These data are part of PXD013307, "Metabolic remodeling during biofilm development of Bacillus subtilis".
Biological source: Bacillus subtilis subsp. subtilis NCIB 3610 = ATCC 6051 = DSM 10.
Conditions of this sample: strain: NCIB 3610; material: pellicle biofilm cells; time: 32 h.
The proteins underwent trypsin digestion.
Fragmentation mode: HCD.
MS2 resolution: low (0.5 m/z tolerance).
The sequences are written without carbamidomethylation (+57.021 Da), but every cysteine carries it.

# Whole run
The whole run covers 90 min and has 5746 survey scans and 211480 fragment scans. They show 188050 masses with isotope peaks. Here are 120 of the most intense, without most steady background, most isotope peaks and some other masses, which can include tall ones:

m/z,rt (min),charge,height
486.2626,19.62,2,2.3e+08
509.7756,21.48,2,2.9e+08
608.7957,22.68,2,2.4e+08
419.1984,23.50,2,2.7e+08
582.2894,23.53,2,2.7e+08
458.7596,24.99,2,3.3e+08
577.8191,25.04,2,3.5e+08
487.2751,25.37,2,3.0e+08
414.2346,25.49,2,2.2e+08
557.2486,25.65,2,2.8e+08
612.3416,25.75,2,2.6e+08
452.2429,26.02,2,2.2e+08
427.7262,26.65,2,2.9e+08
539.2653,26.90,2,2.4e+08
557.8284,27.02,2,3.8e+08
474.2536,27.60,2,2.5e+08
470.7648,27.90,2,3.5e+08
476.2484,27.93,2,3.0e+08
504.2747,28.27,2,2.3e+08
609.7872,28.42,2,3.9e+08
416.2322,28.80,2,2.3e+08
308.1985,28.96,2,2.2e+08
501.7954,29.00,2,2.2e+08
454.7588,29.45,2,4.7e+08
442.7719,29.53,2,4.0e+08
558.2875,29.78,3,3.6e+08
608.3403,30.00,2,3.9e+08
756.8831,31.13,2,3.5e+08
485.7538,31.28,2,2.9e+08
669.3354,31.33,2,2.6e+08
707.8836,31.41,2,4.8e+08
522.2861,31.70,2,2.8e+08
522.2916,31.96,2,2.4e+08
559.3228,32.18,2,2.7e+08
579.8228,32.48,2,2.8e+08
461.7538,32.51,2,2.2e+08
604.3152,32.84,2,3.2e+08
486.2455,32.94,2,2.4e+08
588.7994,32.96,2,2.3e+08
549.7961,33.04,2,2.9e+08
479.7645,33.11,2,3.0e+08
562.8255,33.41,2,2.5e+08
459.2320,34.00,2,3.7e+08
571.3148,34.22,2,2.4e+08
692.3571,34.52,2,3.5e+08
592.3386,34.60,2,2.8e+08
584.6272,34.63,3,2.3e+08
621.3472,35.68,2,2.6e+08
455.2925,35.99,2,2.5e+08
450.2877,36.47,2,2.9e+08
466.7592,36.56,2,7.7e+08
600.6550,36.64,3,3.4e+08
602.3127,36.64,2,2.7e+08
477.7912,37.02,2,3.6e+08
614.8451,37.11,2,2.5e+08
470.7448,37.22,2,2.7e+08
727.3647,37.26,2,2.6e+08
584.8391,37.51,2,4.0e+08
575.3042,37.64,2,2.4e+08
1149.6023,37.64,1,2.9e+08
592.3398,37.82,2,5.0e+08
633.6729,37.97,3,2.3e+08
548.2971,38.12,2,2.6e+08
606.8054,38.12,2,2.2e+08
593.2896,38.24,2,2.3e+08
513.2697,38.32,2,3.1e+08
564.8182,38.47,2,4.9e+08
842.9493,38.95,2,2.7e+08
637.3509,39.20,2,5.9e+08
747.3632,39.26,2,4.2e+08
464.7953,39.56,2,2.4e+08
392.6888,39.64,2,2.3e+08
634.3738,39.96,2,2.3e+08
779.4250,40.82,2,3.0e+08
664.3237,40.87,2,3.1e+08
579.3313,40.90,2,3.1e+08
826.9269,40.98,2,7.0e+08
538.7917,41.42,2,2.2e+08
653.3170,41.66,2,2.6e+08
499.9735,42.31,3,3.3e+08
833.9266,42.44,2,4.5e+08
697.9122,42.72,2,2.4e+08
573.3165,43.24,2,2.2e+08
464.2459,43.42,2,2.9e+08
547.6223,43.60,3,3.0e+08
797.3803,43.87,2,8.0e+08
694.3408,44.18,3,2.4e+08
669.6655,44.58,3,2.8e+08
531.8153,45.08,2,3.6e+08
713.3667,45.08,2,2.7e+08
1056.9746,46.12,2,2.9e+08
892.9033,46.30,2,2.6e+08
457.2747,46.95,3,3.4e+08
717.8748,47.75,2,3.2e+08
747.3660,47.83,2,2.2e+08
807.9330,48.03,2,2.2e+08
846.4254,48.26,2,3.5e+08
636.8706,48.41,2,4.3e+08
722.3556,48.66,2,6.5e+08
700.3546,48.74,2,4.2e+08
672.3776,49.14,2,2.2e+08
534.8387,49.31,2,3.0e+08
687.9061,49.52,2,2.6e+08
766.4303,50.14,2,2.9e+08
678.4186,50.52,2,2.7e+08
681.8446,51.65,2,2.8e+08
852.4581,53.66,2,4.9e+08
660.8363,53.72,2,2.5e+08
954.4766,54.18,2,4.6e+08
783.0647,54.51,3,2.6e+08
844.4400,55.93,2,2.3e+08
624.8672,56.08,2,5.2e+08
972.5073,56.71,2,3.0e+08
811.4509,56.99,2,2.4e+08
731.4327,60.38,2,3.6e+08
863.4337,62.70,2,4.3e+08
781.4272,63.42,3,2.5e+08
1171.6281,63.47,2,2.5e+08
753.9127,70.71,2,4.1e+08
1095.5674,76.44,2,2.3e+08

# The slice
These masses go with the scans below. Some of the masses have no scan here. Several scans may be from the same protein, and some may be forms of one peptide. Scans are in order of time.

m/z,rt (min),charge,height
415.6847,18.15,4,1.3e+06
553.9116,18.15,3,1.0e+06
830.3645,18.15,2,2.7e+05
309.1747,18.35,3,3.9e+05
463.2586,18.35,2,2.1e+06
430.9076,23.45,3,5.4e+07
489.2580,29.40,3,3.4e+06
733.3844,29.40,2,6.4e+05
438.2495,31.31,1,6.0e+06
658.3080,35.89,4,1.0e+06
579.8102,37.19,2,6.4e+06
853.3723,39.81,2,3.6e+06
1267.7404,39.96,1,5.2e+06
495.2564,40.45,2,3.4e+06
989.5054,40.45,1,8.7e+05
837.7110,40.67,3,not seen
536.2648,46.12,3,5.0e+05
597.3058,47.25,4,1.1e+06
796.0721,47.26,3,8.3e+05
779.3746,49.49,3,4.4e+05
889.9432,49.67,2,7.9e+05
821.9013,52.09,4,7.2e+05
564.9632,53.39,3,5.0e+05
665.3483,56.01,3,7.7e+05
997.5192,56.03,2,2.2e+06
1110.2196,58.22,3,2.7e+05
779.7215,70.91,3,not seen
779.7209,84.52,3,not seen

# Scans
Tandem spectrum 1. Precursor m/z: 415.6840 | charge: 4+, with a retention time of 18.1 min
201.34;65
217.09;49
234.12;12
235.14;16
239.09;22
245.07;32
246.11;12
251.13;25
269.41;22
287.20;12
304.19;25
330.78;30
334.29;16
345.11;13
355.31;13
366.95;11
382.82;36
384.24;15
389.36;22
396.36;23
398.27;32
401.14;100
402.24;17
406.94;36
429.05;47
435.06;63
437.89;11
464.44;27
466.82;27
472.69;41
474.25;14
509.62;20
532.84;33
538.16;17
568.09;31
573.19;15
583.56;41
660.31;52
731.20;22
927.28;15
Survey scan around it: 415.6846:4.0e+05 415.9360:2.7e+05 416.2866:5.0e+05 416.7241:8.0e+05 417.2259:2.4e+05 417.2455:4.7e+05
Interpretation: DELHTHMEEHPER (high, 99%)
Annotation: [(304.19, "y2"), (401.14, "y3"), (201.34, "y3++"), (538.16, "y4"), (334.29, "y5++"), (927.28, "y7"), (464.44, "y7++"), (532.84, "y8++"), (583.56, "y9++"), (389.36, "y9+++"), (435.06, "y10+++"), (472.69, "y11+++"), (245.07, "b2"), (287.20, "y2-NH3"), (384.24, "y3-NH3"), (217.09, "a2"), (402.24, "y3 M+1")]

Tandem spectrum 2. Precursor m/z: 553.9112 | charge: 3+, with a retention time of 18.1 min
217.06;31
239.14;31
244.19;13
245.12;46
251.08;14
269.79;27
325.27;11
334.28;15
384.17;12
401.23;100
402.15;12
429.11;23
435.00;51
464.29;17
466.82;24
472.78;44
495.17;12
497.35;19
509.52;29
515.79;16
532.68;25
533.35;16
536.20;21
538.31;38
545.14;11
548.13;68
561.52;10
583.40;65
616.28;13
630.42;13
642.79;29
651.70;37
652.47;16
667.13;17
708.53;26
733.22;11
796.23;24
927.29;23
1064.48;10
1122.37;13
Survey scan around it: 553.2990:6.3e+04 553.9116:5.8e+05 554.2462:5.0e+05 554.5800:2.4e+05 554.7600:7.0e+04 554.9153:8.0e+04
The same neutral mass as scan 1, at another charge and at about the same time. Recurring here: that scan's y4, y5++, y7, y7++, y8++, y9++, y10+++ and y11+++.
Interpretation: DELHTHMEEHPER (high, 99%)
Annotation: [(401.23, "y3"), (538.31, "y4"), (269.79, "y4++"), (667.13, "y5"), (334.28, "y5++"), (796.23, "y6"), (927.29, "y7"), (464.29, "y7++"), (1064.48, "y8"), (532.68, "y8++"), (583.40, "y9++"), (651.70, "y10++"), (435.00, "y10+++"), (708.53, "y11++"), (472.78, "y11+++"), (515.79, "y12+++"), (245.12, "b2"), (495.17, "b4"), (733.22, "b6"), (497.35, "b8++"), (1122.37, "b9"), (561.52, "b9++"), (630.42, "b10++"), (384.17, "y3-NH3"), (642.79, "y10-H2O++"), (217.06, "a2"), (548.13, "prec-H2O+++"), (402.15, "y3 M+1")]

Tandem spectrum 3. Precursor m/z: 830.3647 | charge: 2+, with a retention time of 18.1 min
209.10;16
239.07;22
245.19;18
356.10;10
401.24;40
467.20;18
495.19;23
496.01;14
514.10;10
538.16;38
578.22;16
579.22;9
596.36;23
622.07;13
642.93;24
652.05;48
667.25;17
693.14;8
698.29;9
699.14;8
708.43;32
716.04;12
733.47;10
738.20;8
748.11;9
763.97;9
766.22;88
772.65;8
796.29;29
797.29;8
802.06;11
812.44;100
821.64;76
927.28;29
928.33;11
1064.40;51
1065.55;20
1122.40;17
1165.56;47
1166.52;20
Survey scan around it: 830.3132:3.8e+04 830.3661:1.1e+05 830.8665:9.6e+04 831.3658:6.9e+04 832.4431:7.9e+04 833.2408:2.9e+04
The same neutral mass as scan 2, in a different charge state and at about the same time. Shared peaks include scan 2's y3, y4, y5, y6, y7, y8, y10++ and y11++.
Interpretation: DELHTHMEEHPER (high, 99%)
Annotation: [(401.24, "y3"), (538.16, "y4"), (667.25, "y5"), (796.29, "y6"), (927.28, "y7"), (1064.40, "y8"), (1165.56, "y9"), (652.05, "y10++"), (708.43, "y11++"), (245.19, "b2"), (495.19, "b4"), (596.36, "b5"), (733.47, "b6"), (1122.40, "b9"), (642.93, "y10-H2O++"), (763.97, "y12-H2O++"), (578.22, "b5-H2O"), (467.20, "a4"), (821.64, "prec-H2O++"), (797.29, "y6 M+1"), (928.33, "y7 M+1"), (1065.55, "y8 M+1"), (1166.52, "y9 M+1")]

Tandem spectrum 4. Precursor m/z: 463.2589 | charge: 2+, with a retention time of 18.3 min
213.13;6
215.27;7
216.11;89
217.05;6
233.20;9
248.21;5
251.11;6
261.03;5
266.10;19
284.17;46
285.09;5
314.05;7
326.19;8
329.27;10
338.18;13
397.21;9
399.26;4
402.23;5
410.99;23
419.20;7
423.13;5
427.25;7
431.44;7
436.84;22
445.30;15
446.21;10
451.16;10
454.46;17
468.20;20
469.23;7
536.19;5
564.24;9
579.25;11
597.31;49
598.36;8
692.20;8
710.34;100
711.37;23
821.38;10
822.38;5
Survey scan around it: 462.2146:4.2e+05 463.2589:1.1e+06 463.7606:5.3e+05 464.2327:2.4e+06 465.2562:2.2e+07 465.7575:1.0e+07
Interpretation: SQIEAIHK (high, 99%)
Annotation: [(284.17, "y2"), (397.21, "y3"), (468.20, "y4"), (597.31, "y5"), (710.34, "y6"), (216.11, "b2"), (329.27, "b3"), (266.10, "y2-H2O"), (451.16, "y4-NH3"), (579.25, "y5-H2O"), (821.38, "y7-NH3"), (454.46, "prec-H2O++"), (469.23, "y4 M+1"), (598.36, "y5 M+1"), (711.37, "y6 M+1"), (822.38, "y7-NH3 M+1")]

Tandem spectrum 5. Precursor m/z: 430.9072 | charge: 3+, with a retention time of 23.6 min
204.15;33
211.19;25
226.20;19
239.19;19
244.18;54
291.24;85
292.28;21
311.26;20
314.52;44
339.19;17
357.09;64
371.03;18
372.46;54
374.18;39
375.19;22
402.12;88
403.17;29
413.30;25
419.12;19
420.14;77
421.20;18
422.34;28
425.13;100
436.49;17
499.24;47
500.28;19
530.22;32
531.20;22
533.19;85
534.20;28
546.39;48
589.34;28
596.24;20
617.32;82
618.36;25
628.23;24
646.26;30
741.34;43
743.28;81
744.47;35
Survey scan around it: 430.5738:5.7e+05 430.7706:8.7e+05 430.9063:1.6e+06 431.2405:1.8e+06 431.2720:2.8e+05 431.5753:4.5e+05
Interpretation: QAGYKPIIESGK (high, 99%)
Annotation: [(204.15, "y2"), (291.24, "y3"), (533.19, "y5"), (646.26, "y6"), (743.28, "y7"), (372.46, "y7++"), (546.39, "y10++"), (530.22, "b5-H2O"), (420.14, "y4 or b4"), (436.49, "y8++ or b8++"), (425.13, "prec-H2O+++"), (534.20, "y5 M+1"), (744.47, "y7 M+1")]

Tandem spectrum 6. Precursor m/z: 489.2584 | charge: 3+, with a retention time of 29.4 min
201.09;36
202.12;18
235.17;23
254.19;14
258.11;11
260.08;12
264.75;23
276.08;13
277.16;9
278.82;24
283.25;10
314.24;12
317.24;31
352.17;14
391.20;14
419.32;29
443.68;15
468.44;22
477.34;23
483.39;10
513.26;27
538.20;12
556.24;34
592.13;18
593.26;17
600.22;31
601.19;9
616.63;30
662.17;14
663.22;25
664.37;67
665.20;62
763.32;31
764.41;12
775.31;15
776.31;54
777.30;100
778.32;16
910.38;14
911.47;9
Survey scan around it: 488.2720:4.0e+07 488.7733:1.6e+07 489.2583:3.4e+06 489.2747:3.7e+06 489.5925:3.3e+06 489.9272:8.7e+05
Interpretation: HPPSHFYSPVGLK (high, 99%)
Annotation: [(260.08, "y2"), (317.24, "y3"), (513.26, "y5"), (600.22, "y6"), (763.32, "y7"), (910.38, "y8"), (616.63, "y11++"), (443.68, "y12+++"), (235.17, "b2"), (419.32, "b4"), (556.24, "b5"), (278.82, "b5++"), (352.17, "b6++"), (477.34, "b8++"), (538.20, "b5-H2O"), (468.44, "b8-H2O++"), (391.20, "a4"), (483.39, "prec-H2O+++"), (601.19, "y6 M+1"), (764.41, "y7 M+1"), (911.47, "y8 M+1")]

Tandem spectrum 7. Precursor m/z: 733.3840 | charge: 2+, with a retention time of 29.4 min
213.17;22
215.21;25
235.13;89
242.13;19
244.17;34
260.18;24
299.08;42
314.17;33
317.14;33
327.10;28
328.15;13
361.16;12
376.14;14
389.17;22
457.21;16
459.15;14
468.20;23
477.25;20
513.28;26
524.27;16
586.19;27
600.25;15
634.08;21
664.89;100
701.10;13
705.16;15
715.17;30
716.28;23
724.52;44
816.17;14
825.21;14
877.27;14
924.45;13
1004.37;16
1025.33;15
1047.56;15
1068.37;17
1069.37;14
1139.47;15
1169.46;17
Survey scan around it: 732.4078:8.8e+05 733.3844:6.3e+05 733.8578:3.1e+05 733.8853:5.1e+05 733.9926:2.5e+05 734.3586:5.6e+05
The same neutral mass as scan 6, in a different charge state and at about the same time. Shared peaks include that scan's b2, b8++, y2, y3, y5 and y6.
Interpretation: HPPSHFYSPVGLK (high, 99%)
Annotation: [(260.18, "y2"), (317.14, "y3"), (513.28, "y5"), (600.25, "y6"), (1047.56, "y9"), (524.27, "y9++"), (664.89, "y12++"), (235.13, "b2"), (477.25, "b8++"), (242.13, "y2-H2O"), (299.08, "y3-H2O"), (314.17, "b3-H2O"), (724.52, "prec-H2O++")]

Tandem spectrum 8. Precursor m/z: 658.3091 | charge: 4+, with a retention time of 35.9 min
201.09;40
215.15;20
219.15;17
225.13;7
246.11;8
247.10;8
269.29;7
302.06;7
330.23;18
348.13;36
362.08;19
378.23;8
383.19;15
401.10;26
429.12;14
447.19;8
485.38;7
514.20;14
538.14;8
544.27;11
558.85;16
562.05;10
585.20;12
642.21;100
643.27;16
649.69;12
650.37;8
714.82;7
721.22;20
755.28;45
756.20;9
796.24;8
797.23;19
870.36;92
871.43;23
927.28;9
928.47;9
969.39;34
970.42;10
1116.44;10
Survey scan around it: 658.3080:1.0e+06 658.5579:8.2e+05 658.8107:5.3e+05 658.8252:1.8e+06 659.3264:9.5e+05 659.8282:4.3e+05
Compared with scan 3, this peptide measures about 970.49 Da heavier. The peaks in common include that scan's y3, y4, y6 and y7.
Interpretation: ELDLGWTRDELHTHMEEHPER (fairly high, 90%)
Annotation: [(401.10, "y3"), (201.09, "y3++"), (538.14, "y4"), (796.24, "y6"), (927.28, "y7"), (383.19, "y3-H2O"), (650.37, "y5-NH3"), (714.82, "y17-H2O+++"), (225.13, "b2-H2O"), (215.15, "a2"), (330.23, "a3")]

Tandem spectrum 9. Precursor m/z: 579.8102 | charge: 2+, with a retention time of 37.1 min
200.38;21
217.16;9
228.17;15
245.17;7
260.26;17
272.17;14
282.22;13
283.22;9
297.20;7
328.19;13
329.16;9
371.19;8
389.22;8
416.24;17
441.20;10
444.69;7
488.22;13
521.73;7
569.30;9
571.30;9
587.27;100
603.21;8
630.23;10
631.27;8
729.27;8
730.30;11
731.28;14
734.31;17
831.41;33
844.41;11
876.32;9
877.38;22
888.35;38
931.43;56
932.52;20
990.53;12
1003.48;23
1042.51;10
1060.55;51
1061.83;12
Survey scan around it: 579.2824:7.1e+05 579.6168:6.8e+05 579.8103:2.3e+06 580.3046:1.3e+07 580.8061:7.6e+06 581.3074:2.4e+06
Interpretation: NISLQDAIER (high, 99%)
Annotation: [(488.22, "y4"), (603.21, "y5"), (731.28, "y6"), (844.41, "y7"), (931.43, "y8"), (228.17, "b2"), (297.20, "b3-H2O"), (932.52, "y8 M+1")]

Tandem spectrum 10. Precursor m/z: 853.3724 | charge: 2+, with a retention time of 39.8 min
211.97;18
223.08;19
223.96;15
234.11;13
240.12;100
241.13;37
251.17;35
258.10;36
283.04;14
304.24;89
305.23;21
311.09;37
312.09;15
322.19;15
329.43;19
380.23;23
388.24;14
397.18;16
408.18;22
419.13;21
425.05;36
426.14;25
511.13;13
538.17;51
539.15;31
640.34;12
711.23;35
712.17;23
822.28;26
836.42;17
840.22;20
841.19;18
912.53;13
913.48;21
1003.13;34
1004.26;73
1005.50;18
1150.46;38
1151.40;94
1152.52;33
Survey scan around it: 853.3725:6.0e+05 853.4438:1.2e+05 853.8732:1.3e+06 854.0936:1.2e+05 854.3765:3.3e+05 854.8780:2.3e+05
Interpretation: EQANLFYEYEDER (high, 99%)
Annotation: [(304.24, "y2"), (419.13, "y3"), (711.23, "y5"), (840.22, "y6"), (1003.13, "y7"), (1150.46, "y8"), (258.10, "b2"), (822.28, "y6-H2O"), (240.12, "b2-H2O"), (311.09, "b3-H2O"), (425.05, "b4-H2O"), (538.17, "b5-H2O")]

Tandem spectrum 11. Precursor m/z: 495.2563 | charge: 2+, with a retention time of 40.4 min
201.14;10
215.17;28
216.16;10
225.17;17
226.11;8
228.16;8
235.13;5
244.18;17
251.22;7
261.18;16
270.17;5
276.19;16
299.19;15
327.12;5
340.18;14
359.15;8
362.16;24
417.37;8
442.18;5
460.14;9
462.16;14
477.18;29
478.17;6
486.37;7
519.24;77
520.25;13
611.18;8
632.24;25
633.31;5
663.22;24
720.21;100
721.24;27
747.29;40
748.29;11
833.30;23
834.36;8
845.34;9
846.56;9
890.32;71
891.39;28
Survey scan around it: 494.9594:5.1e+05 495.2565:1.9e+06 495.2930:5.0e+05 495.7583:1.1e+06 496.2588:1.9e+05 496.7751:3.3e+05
Interpretation: ELDLGWTR (fairly high, 95%)
Annotation: [(276.19, "y2"), (462.16, "y3"), (519.24, "y4"), (632.24, "y5"), (747.29, "y6"), (251.22, "y4-H2O++"), (225.17, "b2-H2O"), (340.18, "b3-H2O"), (215.17, "a2"), (486.37, "prec-H2O++"), (520.25, "y4 M+1"), (633.31, "y5 M+1"), (748.29, "y6 M+1")]

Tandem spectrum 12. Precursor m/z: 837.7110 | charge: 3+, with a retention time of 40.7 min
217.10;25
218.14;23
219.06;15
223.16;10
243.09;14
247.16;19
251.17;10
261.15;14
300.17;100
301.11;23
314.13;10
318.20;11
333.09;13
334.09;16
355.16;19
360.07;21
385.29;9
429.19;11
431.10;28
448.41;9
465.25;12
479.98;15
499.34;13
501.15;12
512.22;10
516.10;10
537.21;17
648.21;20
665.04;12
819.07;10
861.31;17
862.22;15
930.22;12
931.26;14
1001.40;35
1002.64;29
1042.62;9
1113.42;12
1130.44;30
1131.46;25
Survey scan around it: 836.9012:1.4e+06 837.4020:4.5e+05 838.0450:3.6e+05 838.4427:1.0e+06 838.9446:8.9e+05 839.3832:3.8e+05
Interpretation: SEDDLSWGMGAGCNGIIHVHAER (low, 60%); anything else (low, 40%)
Annotation: [(512.22, "y4"), (861.31, "y7"), (217.10, "b2"), (314.13, "b3-H2O"), (429.19, "b4-H2O")]

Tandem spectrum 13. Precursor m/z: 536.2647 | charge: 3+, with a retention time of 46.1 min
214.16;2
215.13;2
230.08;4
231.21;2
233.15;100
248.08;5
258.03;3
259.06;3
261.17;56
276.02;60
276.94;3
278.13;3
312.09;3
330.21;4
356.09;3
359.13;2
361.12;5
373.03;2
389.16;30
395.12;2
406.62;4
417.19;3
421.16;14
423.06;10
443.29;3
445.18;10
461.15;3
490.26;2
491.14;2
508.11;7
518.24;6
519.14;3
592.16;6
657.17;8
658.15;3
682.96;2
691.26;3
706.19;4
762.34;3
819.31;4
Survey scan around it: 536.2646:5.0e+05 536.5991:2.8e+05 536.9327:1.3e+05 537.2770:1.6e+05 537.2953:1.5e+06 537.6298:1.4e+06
Interpretation: QIPEEFTAVMDQAK (medium, 80%); anything else (very low, 20%)
Annotation: [(461.15, "y4"), (592.16, "y5"), (691.26, "y6"), (762.34, "y7"), (214.16, "a2"), (423.06, "b7++ or y8-H2O++")]

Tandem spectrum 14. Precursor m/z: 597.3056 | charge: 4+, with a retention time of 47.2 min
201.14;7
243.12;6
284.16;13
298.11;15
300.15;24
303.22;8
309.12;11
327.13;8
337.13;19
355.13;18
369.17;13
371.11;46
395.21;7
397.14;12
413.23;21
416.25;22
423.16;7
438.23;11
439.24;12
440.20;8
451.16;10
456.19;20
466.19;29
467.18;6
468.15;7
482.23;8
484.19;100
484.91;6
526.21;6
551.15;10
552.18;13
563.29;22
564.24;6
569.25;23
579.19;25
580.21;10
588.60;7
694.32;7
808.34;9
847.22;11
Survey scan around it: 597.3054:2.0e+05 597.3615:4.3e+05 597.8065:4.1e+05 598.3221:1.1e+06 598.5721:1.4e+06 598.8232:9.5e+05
Interpretation: TVSTLHLPHFDQTTNMFIQR (fairly high, 90%)
Annotation: [(303.22, "y2"), (416.25, "y3"), (563.29, "y4"), (694.32, "y5"), (808.34, "y6"), (201.14, "b2"), (847.22, "b15++"), (371.11, "b4-H2O"), (484.19, "b5-H2O"), (564.24, "y4 M+1")]

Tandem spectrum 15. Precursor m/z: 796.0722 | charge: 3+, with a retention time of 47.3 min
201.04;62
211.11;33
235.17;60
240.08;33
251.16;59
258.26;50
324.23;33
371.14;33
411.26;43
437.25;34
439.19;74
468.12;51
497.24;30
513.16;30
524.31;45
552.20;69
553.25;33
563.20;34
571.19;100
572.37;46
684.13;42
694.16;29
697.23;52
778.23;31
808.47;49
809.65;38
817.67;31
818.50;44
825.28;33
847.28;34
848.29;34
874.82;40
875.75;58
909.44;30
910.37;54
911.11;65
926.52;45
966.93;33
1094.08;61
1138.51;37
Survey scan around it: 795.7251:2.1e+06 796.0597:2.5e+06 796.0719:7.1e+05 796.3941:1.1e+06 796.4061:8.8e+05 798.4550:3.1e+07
Same neutral mass as scan 14, at another charge and at about the same time. Recurring here: scan 14's b2, b15++, y4, y5 and y6.
Interpretation: TVSTLHLPHFDQTTNMFIQR (fairly high, 90%)
Annotation: [(563.20, "y4"), (694.16, "y5"), (808.47, "y6"), (909.44, "y7"), (1138.51, "y9"), (817.67, "y13++"), (874.82, "y14++"), (201.04, "b2"), (847.28, "b15++"), (497.24, "y8-H2O++ or y8-NH3++")]

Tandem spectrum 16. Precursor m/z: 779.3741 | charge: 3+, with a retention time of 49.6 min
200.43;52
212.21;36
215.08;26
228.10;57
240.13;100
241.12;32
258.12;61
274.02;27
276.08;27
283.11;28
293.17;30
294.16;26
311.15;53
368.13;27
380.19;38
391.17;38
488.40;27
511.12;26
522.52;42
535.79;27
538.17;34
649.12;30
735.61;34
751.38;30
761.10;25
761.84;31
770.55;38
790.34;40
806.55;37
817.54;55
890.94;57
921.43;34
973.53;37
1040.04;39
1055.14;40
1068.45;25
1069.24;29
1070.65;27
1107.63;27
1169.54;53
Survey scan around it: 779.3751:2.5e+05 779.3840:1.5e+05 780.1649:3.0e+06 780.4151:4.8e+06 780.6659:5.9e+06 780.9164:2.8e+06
Interpretation: EQANLFYEYEDERFLIEK (fairly high, 90%)
Annotation: [(276.08, "y2"), (649.12, "y5"), (735.61, "y11++"), (817.54, "y12++"), (890.94, "y13++"), (1040.04, "y16++"), (258.12, "b2"), (240.13, "b2-H2O"), (311.15, "b3-H2O")]

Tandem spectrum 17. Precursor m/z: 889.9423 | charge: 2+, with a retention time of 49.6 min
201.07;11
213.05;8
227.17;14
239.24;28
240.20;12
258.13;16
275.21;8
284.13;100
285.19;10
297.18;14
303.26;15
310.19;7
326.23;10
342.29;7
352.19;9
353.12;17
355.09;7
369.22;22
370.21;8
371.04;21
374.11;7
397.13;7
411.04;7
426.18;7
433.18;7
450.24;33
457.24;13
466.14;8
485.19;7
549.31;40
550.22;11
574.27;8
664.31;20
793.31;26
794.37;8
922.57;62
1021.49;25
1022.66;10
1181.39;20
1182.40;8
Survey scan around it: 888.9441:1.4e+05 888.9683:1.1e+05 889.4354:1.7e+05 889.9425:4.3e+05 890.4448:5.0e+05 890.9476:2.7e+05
Interpretation: IGLLSGGCVEEDVFQR (high, 99%)
Annotation: [(303.26, "y2"), (450.24, "y3"), (549.31, "y4"), (664.31, "y5"), (793.31, "y6"), (922.57, "y7"), (1021.49, "y8"), (1181.39, "y9"), (284.13, "b3"), (397.13, "b4"), (433.18, "y3-NH3"), (466.14, "b5-H2O"), (369.22, "a4"), (550.22, "y4 M+1"), (794.37, "y6 M+1"), (1022.66, "y8 M+1"), (1182.40, "y9 M+1")]

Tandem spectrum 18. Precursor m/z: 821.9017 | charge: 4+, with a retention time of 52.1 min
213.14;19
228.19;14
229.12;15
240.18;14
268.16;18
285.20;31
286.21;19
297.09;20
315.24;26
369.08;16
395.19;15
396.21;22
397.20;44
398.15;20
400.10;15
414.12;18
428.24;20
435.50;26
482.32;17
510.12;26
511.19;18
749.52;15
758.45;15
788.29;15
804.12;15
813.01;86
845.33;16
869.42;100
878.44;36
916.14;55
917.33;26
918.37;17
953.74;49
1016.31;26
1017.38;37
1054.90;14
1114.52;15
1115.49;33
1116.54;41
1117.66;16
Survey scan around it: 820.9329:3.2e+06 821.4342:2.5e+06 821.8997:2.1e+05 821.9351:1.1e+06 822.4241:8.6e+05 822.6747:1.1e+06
Interpretation: IESSHYLFLTENGHFGNWPDAPLQDIQR (low, 60%); anything else (low, 40%)
Annotation: [(869.42, "y7"), (435.50, "y7++"), (1115.49, "b19++"), (285.20, "y2-H2O")]

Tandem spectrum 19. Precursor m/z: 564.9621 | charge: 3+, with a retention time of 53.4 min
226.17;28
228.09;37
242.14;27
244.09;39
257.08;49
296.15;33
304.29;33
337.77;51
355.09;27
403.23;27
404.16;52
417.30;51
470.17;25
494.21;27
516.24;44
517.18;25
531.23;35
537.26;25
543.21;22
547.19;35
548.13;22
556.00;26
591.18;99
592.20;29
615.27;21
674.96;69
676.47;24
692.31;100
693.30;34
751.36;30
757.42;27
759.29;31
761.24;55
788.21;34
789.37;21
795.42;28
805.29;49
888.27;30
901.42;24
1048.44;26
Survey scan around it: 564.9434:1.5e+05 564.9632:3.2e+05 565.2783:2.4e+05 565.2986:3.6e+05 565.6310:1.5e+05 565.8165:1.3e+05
Interpretation: NAAFIQDQLQFLER (high, 99%)
Annotation: [(304.29, "y2"), (417.30, "y3"), (692.31, "y5"), (805.29, "y6"), (403.23, "y6++"), (1048.44, "y8"), (257.08, "b3"), (404.16, "b4"), (888.27, "b8"), (693.30, "y5 M+1")]

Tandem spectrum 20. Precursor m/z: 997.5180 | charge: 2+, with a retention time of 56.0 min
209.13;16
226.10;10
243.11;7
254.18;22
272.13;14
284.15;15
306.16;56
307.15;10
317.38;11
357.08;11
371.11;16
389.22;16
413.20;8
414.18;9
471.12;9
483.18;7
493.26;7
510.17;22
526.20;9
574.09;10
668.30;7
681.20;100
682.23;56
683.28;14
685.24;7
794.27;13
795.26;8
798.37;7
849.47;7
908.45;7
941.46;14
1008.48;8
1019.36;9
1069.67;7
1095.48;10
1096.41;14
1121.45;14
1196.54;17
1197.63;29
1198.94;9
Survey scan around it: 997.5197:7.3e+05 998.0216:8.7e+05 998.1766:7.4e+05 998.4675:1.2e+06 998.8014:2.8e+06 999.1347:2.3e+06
Interpretation: ISALGDQLTSTLIPYDMR (high, 99%)
Annotation: [(306.16, "y2"), (681.20, "y5"), (794.27, "y6"), (1008.48, "y8"), (1095.48, "y9"), (1196.54, "y10"), (941.46, "y17++"), (272.13, "b3"), (685.24, "b7"), (798.37, "b8"), (254.18, "b3-H2O"), (668.30, "b7-NH3"), (1069.67, "b11-H2O"), (414.18, "a5"), (682.23, "y5 M+1"), (795.26, "y6 M+1")]

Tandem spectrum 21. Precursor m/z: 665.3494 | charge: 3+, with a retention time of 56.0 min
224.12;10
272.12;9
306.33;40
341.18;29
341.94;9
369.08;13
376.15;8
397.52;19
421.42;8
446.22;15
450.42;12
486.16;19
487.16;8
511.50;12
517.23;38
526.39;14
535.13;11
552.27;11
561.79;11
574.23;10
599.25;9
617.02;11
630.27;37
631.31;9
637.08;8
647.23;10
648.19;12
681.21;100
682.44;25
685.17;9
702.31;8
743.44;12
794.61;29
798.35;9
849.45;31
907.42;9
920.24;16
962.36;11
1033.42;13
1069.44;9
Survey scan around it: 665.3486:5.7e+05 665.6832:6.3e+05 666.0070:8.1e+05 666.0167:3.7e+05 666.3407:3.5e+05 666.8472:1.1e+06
The same neutral mass as scan 20, at another charge and at about the same time. The peaks in common include that scan's b3, y2, y5 and y6.
Interpretation: ISALGDQLTSTLIPYDMR (fairly high, 90%)
Annotation: [(306.33, "y2"), (421.42, "y3"), (681.21, "y5"), (794.61, "y6"), (907.42, "y7"), (599.25, "y10++"), (272.12, "b3"), (450.42, "b9++")]

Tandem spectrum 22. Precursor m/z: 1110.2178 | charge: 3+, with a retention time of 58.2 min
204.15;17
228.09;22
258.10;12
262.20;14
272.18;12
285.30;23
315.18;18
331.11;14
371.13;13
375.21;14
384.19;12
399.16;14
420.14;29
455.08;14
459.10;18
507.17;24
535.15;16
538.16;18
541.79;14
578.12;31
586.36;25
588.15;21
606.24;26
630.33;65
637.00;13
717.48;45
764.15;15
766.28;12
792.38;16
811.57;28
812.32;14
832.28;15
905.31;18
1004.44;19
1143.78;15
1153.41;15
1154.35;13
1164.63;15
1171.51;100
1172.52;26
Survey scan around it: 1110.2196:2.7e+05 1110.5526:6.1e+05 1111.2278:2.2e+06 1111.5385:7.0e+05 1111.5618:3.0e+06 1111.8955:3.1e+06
Interpretation: unassigned

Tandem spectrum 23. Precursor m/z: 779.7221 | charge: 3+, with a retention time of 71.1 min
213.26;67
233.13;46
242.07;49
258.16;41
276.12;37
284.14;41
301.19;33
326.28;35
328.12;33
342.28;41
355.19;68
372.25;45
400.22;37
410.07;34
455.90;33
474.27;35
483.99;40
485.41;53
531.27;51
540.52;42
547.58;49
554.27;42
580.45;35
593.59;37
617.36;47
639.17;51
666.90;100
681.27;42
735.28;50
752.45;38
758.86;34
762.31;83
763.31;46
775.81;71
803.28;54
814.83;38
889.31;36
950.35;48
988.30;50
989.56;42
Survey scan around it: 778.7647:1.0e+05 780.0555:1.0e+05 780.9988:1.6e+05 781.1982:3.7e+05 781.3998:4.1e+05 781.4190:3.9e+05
Interpretation: RPDYISAFWNVVNWDEVAR (medium, 75%); anything else (very low, 25%)
Annotation: [(474.27, "y4"), (889.31, "y7"), (988.30, "y8"), (950.35, "b8"), (803.28, "b7 or y13++")]

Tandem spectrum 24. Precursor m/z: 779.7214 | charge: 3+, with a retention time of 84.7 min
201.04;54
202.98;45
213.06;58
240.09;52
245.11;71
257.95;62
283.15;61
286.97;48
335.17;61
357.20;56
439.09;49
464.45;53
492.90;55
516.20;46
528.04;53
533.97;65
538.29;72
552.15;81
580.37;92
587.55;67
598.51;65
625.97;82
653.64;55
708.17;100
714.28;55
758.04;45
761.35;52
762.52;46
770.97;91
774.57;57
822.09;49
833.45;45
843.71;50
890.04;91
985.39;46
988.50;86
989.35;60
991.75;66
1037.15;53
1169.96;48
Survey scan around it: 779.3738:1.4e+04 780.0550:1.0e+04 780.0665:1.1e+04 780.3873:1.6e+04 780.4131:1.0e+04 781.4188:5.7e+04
Interpretation: unknown

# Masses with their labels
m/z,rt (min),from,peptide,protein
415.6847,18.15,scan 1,DELHTHMEEHPER,bshC
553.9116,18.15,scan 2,DELHTHMEEHPER,bshC
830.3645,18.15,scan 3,DELHTHMEEHPER,bshC
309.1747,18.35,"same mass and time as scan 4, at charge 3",SQIEAIHK,bshC
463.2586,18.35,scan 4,SQIEAIHK,bshC
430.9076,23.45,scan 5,QAGYKPIIESGK,bshC
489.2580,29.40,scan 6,HPPSHFYSPVGLK,pucA
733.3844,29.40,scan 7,HPPSHFYSPVGLK,pucA
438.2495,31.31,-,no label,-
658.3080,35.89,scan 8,ELDLGWTRDELHTHMEEHPER,bshC
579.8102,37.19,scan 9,NISLQDAIER,bshC
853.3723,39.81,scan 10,EQANLFYEYEDER,bshC
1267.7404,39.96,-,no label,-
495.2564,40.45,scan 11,ELDLGWTR,bshC
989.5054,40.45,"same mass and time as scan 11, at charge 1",ELDLGWTR,bshC
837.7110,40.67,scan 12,SEDDLSWGMGAGCNGIIHVHAER (uncertain),"pucA, if the peptide is right"
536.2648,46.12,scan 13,QIPEEFTAVMDQAK (uncertain),"bshC, if the peptide is right"
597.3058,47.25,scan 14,TVSTLHLPHFDQTTNMFIQR,pucA
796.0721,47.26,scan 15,TVSTLHLPHFDQTTNMFIQR,pucA
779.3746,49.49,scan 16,EQANLFYEYEDERFLIEK,bshC
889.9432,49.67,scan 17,IGLLSGGCVEEDVFQR,pucA
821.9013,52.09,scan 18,IESSHYLFLTENGHFGNWPDAPLQDIQR (uncertain),"pucA, if the peptide is right"
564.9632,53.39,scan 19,NAAFIQDQLQFLER,bshC
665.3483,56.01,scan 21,ISALGDQLTSTLIPYDMR,pucA
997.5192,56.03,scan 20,ISALGDQLTSTLIPYDMR,pucA
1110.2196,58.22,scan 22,no label,-
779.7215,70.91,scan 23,RPDYISAFWNVVNWDEVAR (uncertain),"sodA, if the peptide is right"
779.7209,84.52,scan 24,no label,-

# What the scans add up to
- Scans 1, 2, 3, 4, 5, 8, 9, 10, 11, 16 and 19: 9 peptides of Putative cysteine ligase BshC (bshC, P55342). These scans cover residues 268-297, 306-326, 395-404, 431-438 and 458-471 of its 539 residues. Scan 13 may belong here too.
- Scans 6, 7, 14, 15, 17, 20 and 21: 4 peptides of Probable xanthine dehydrogenase subunit A (pucA, O32147). These scans cover residues 47-80, 159-178 and 291-303 of its 330 residues. Scans 12 and 18 may belong here too.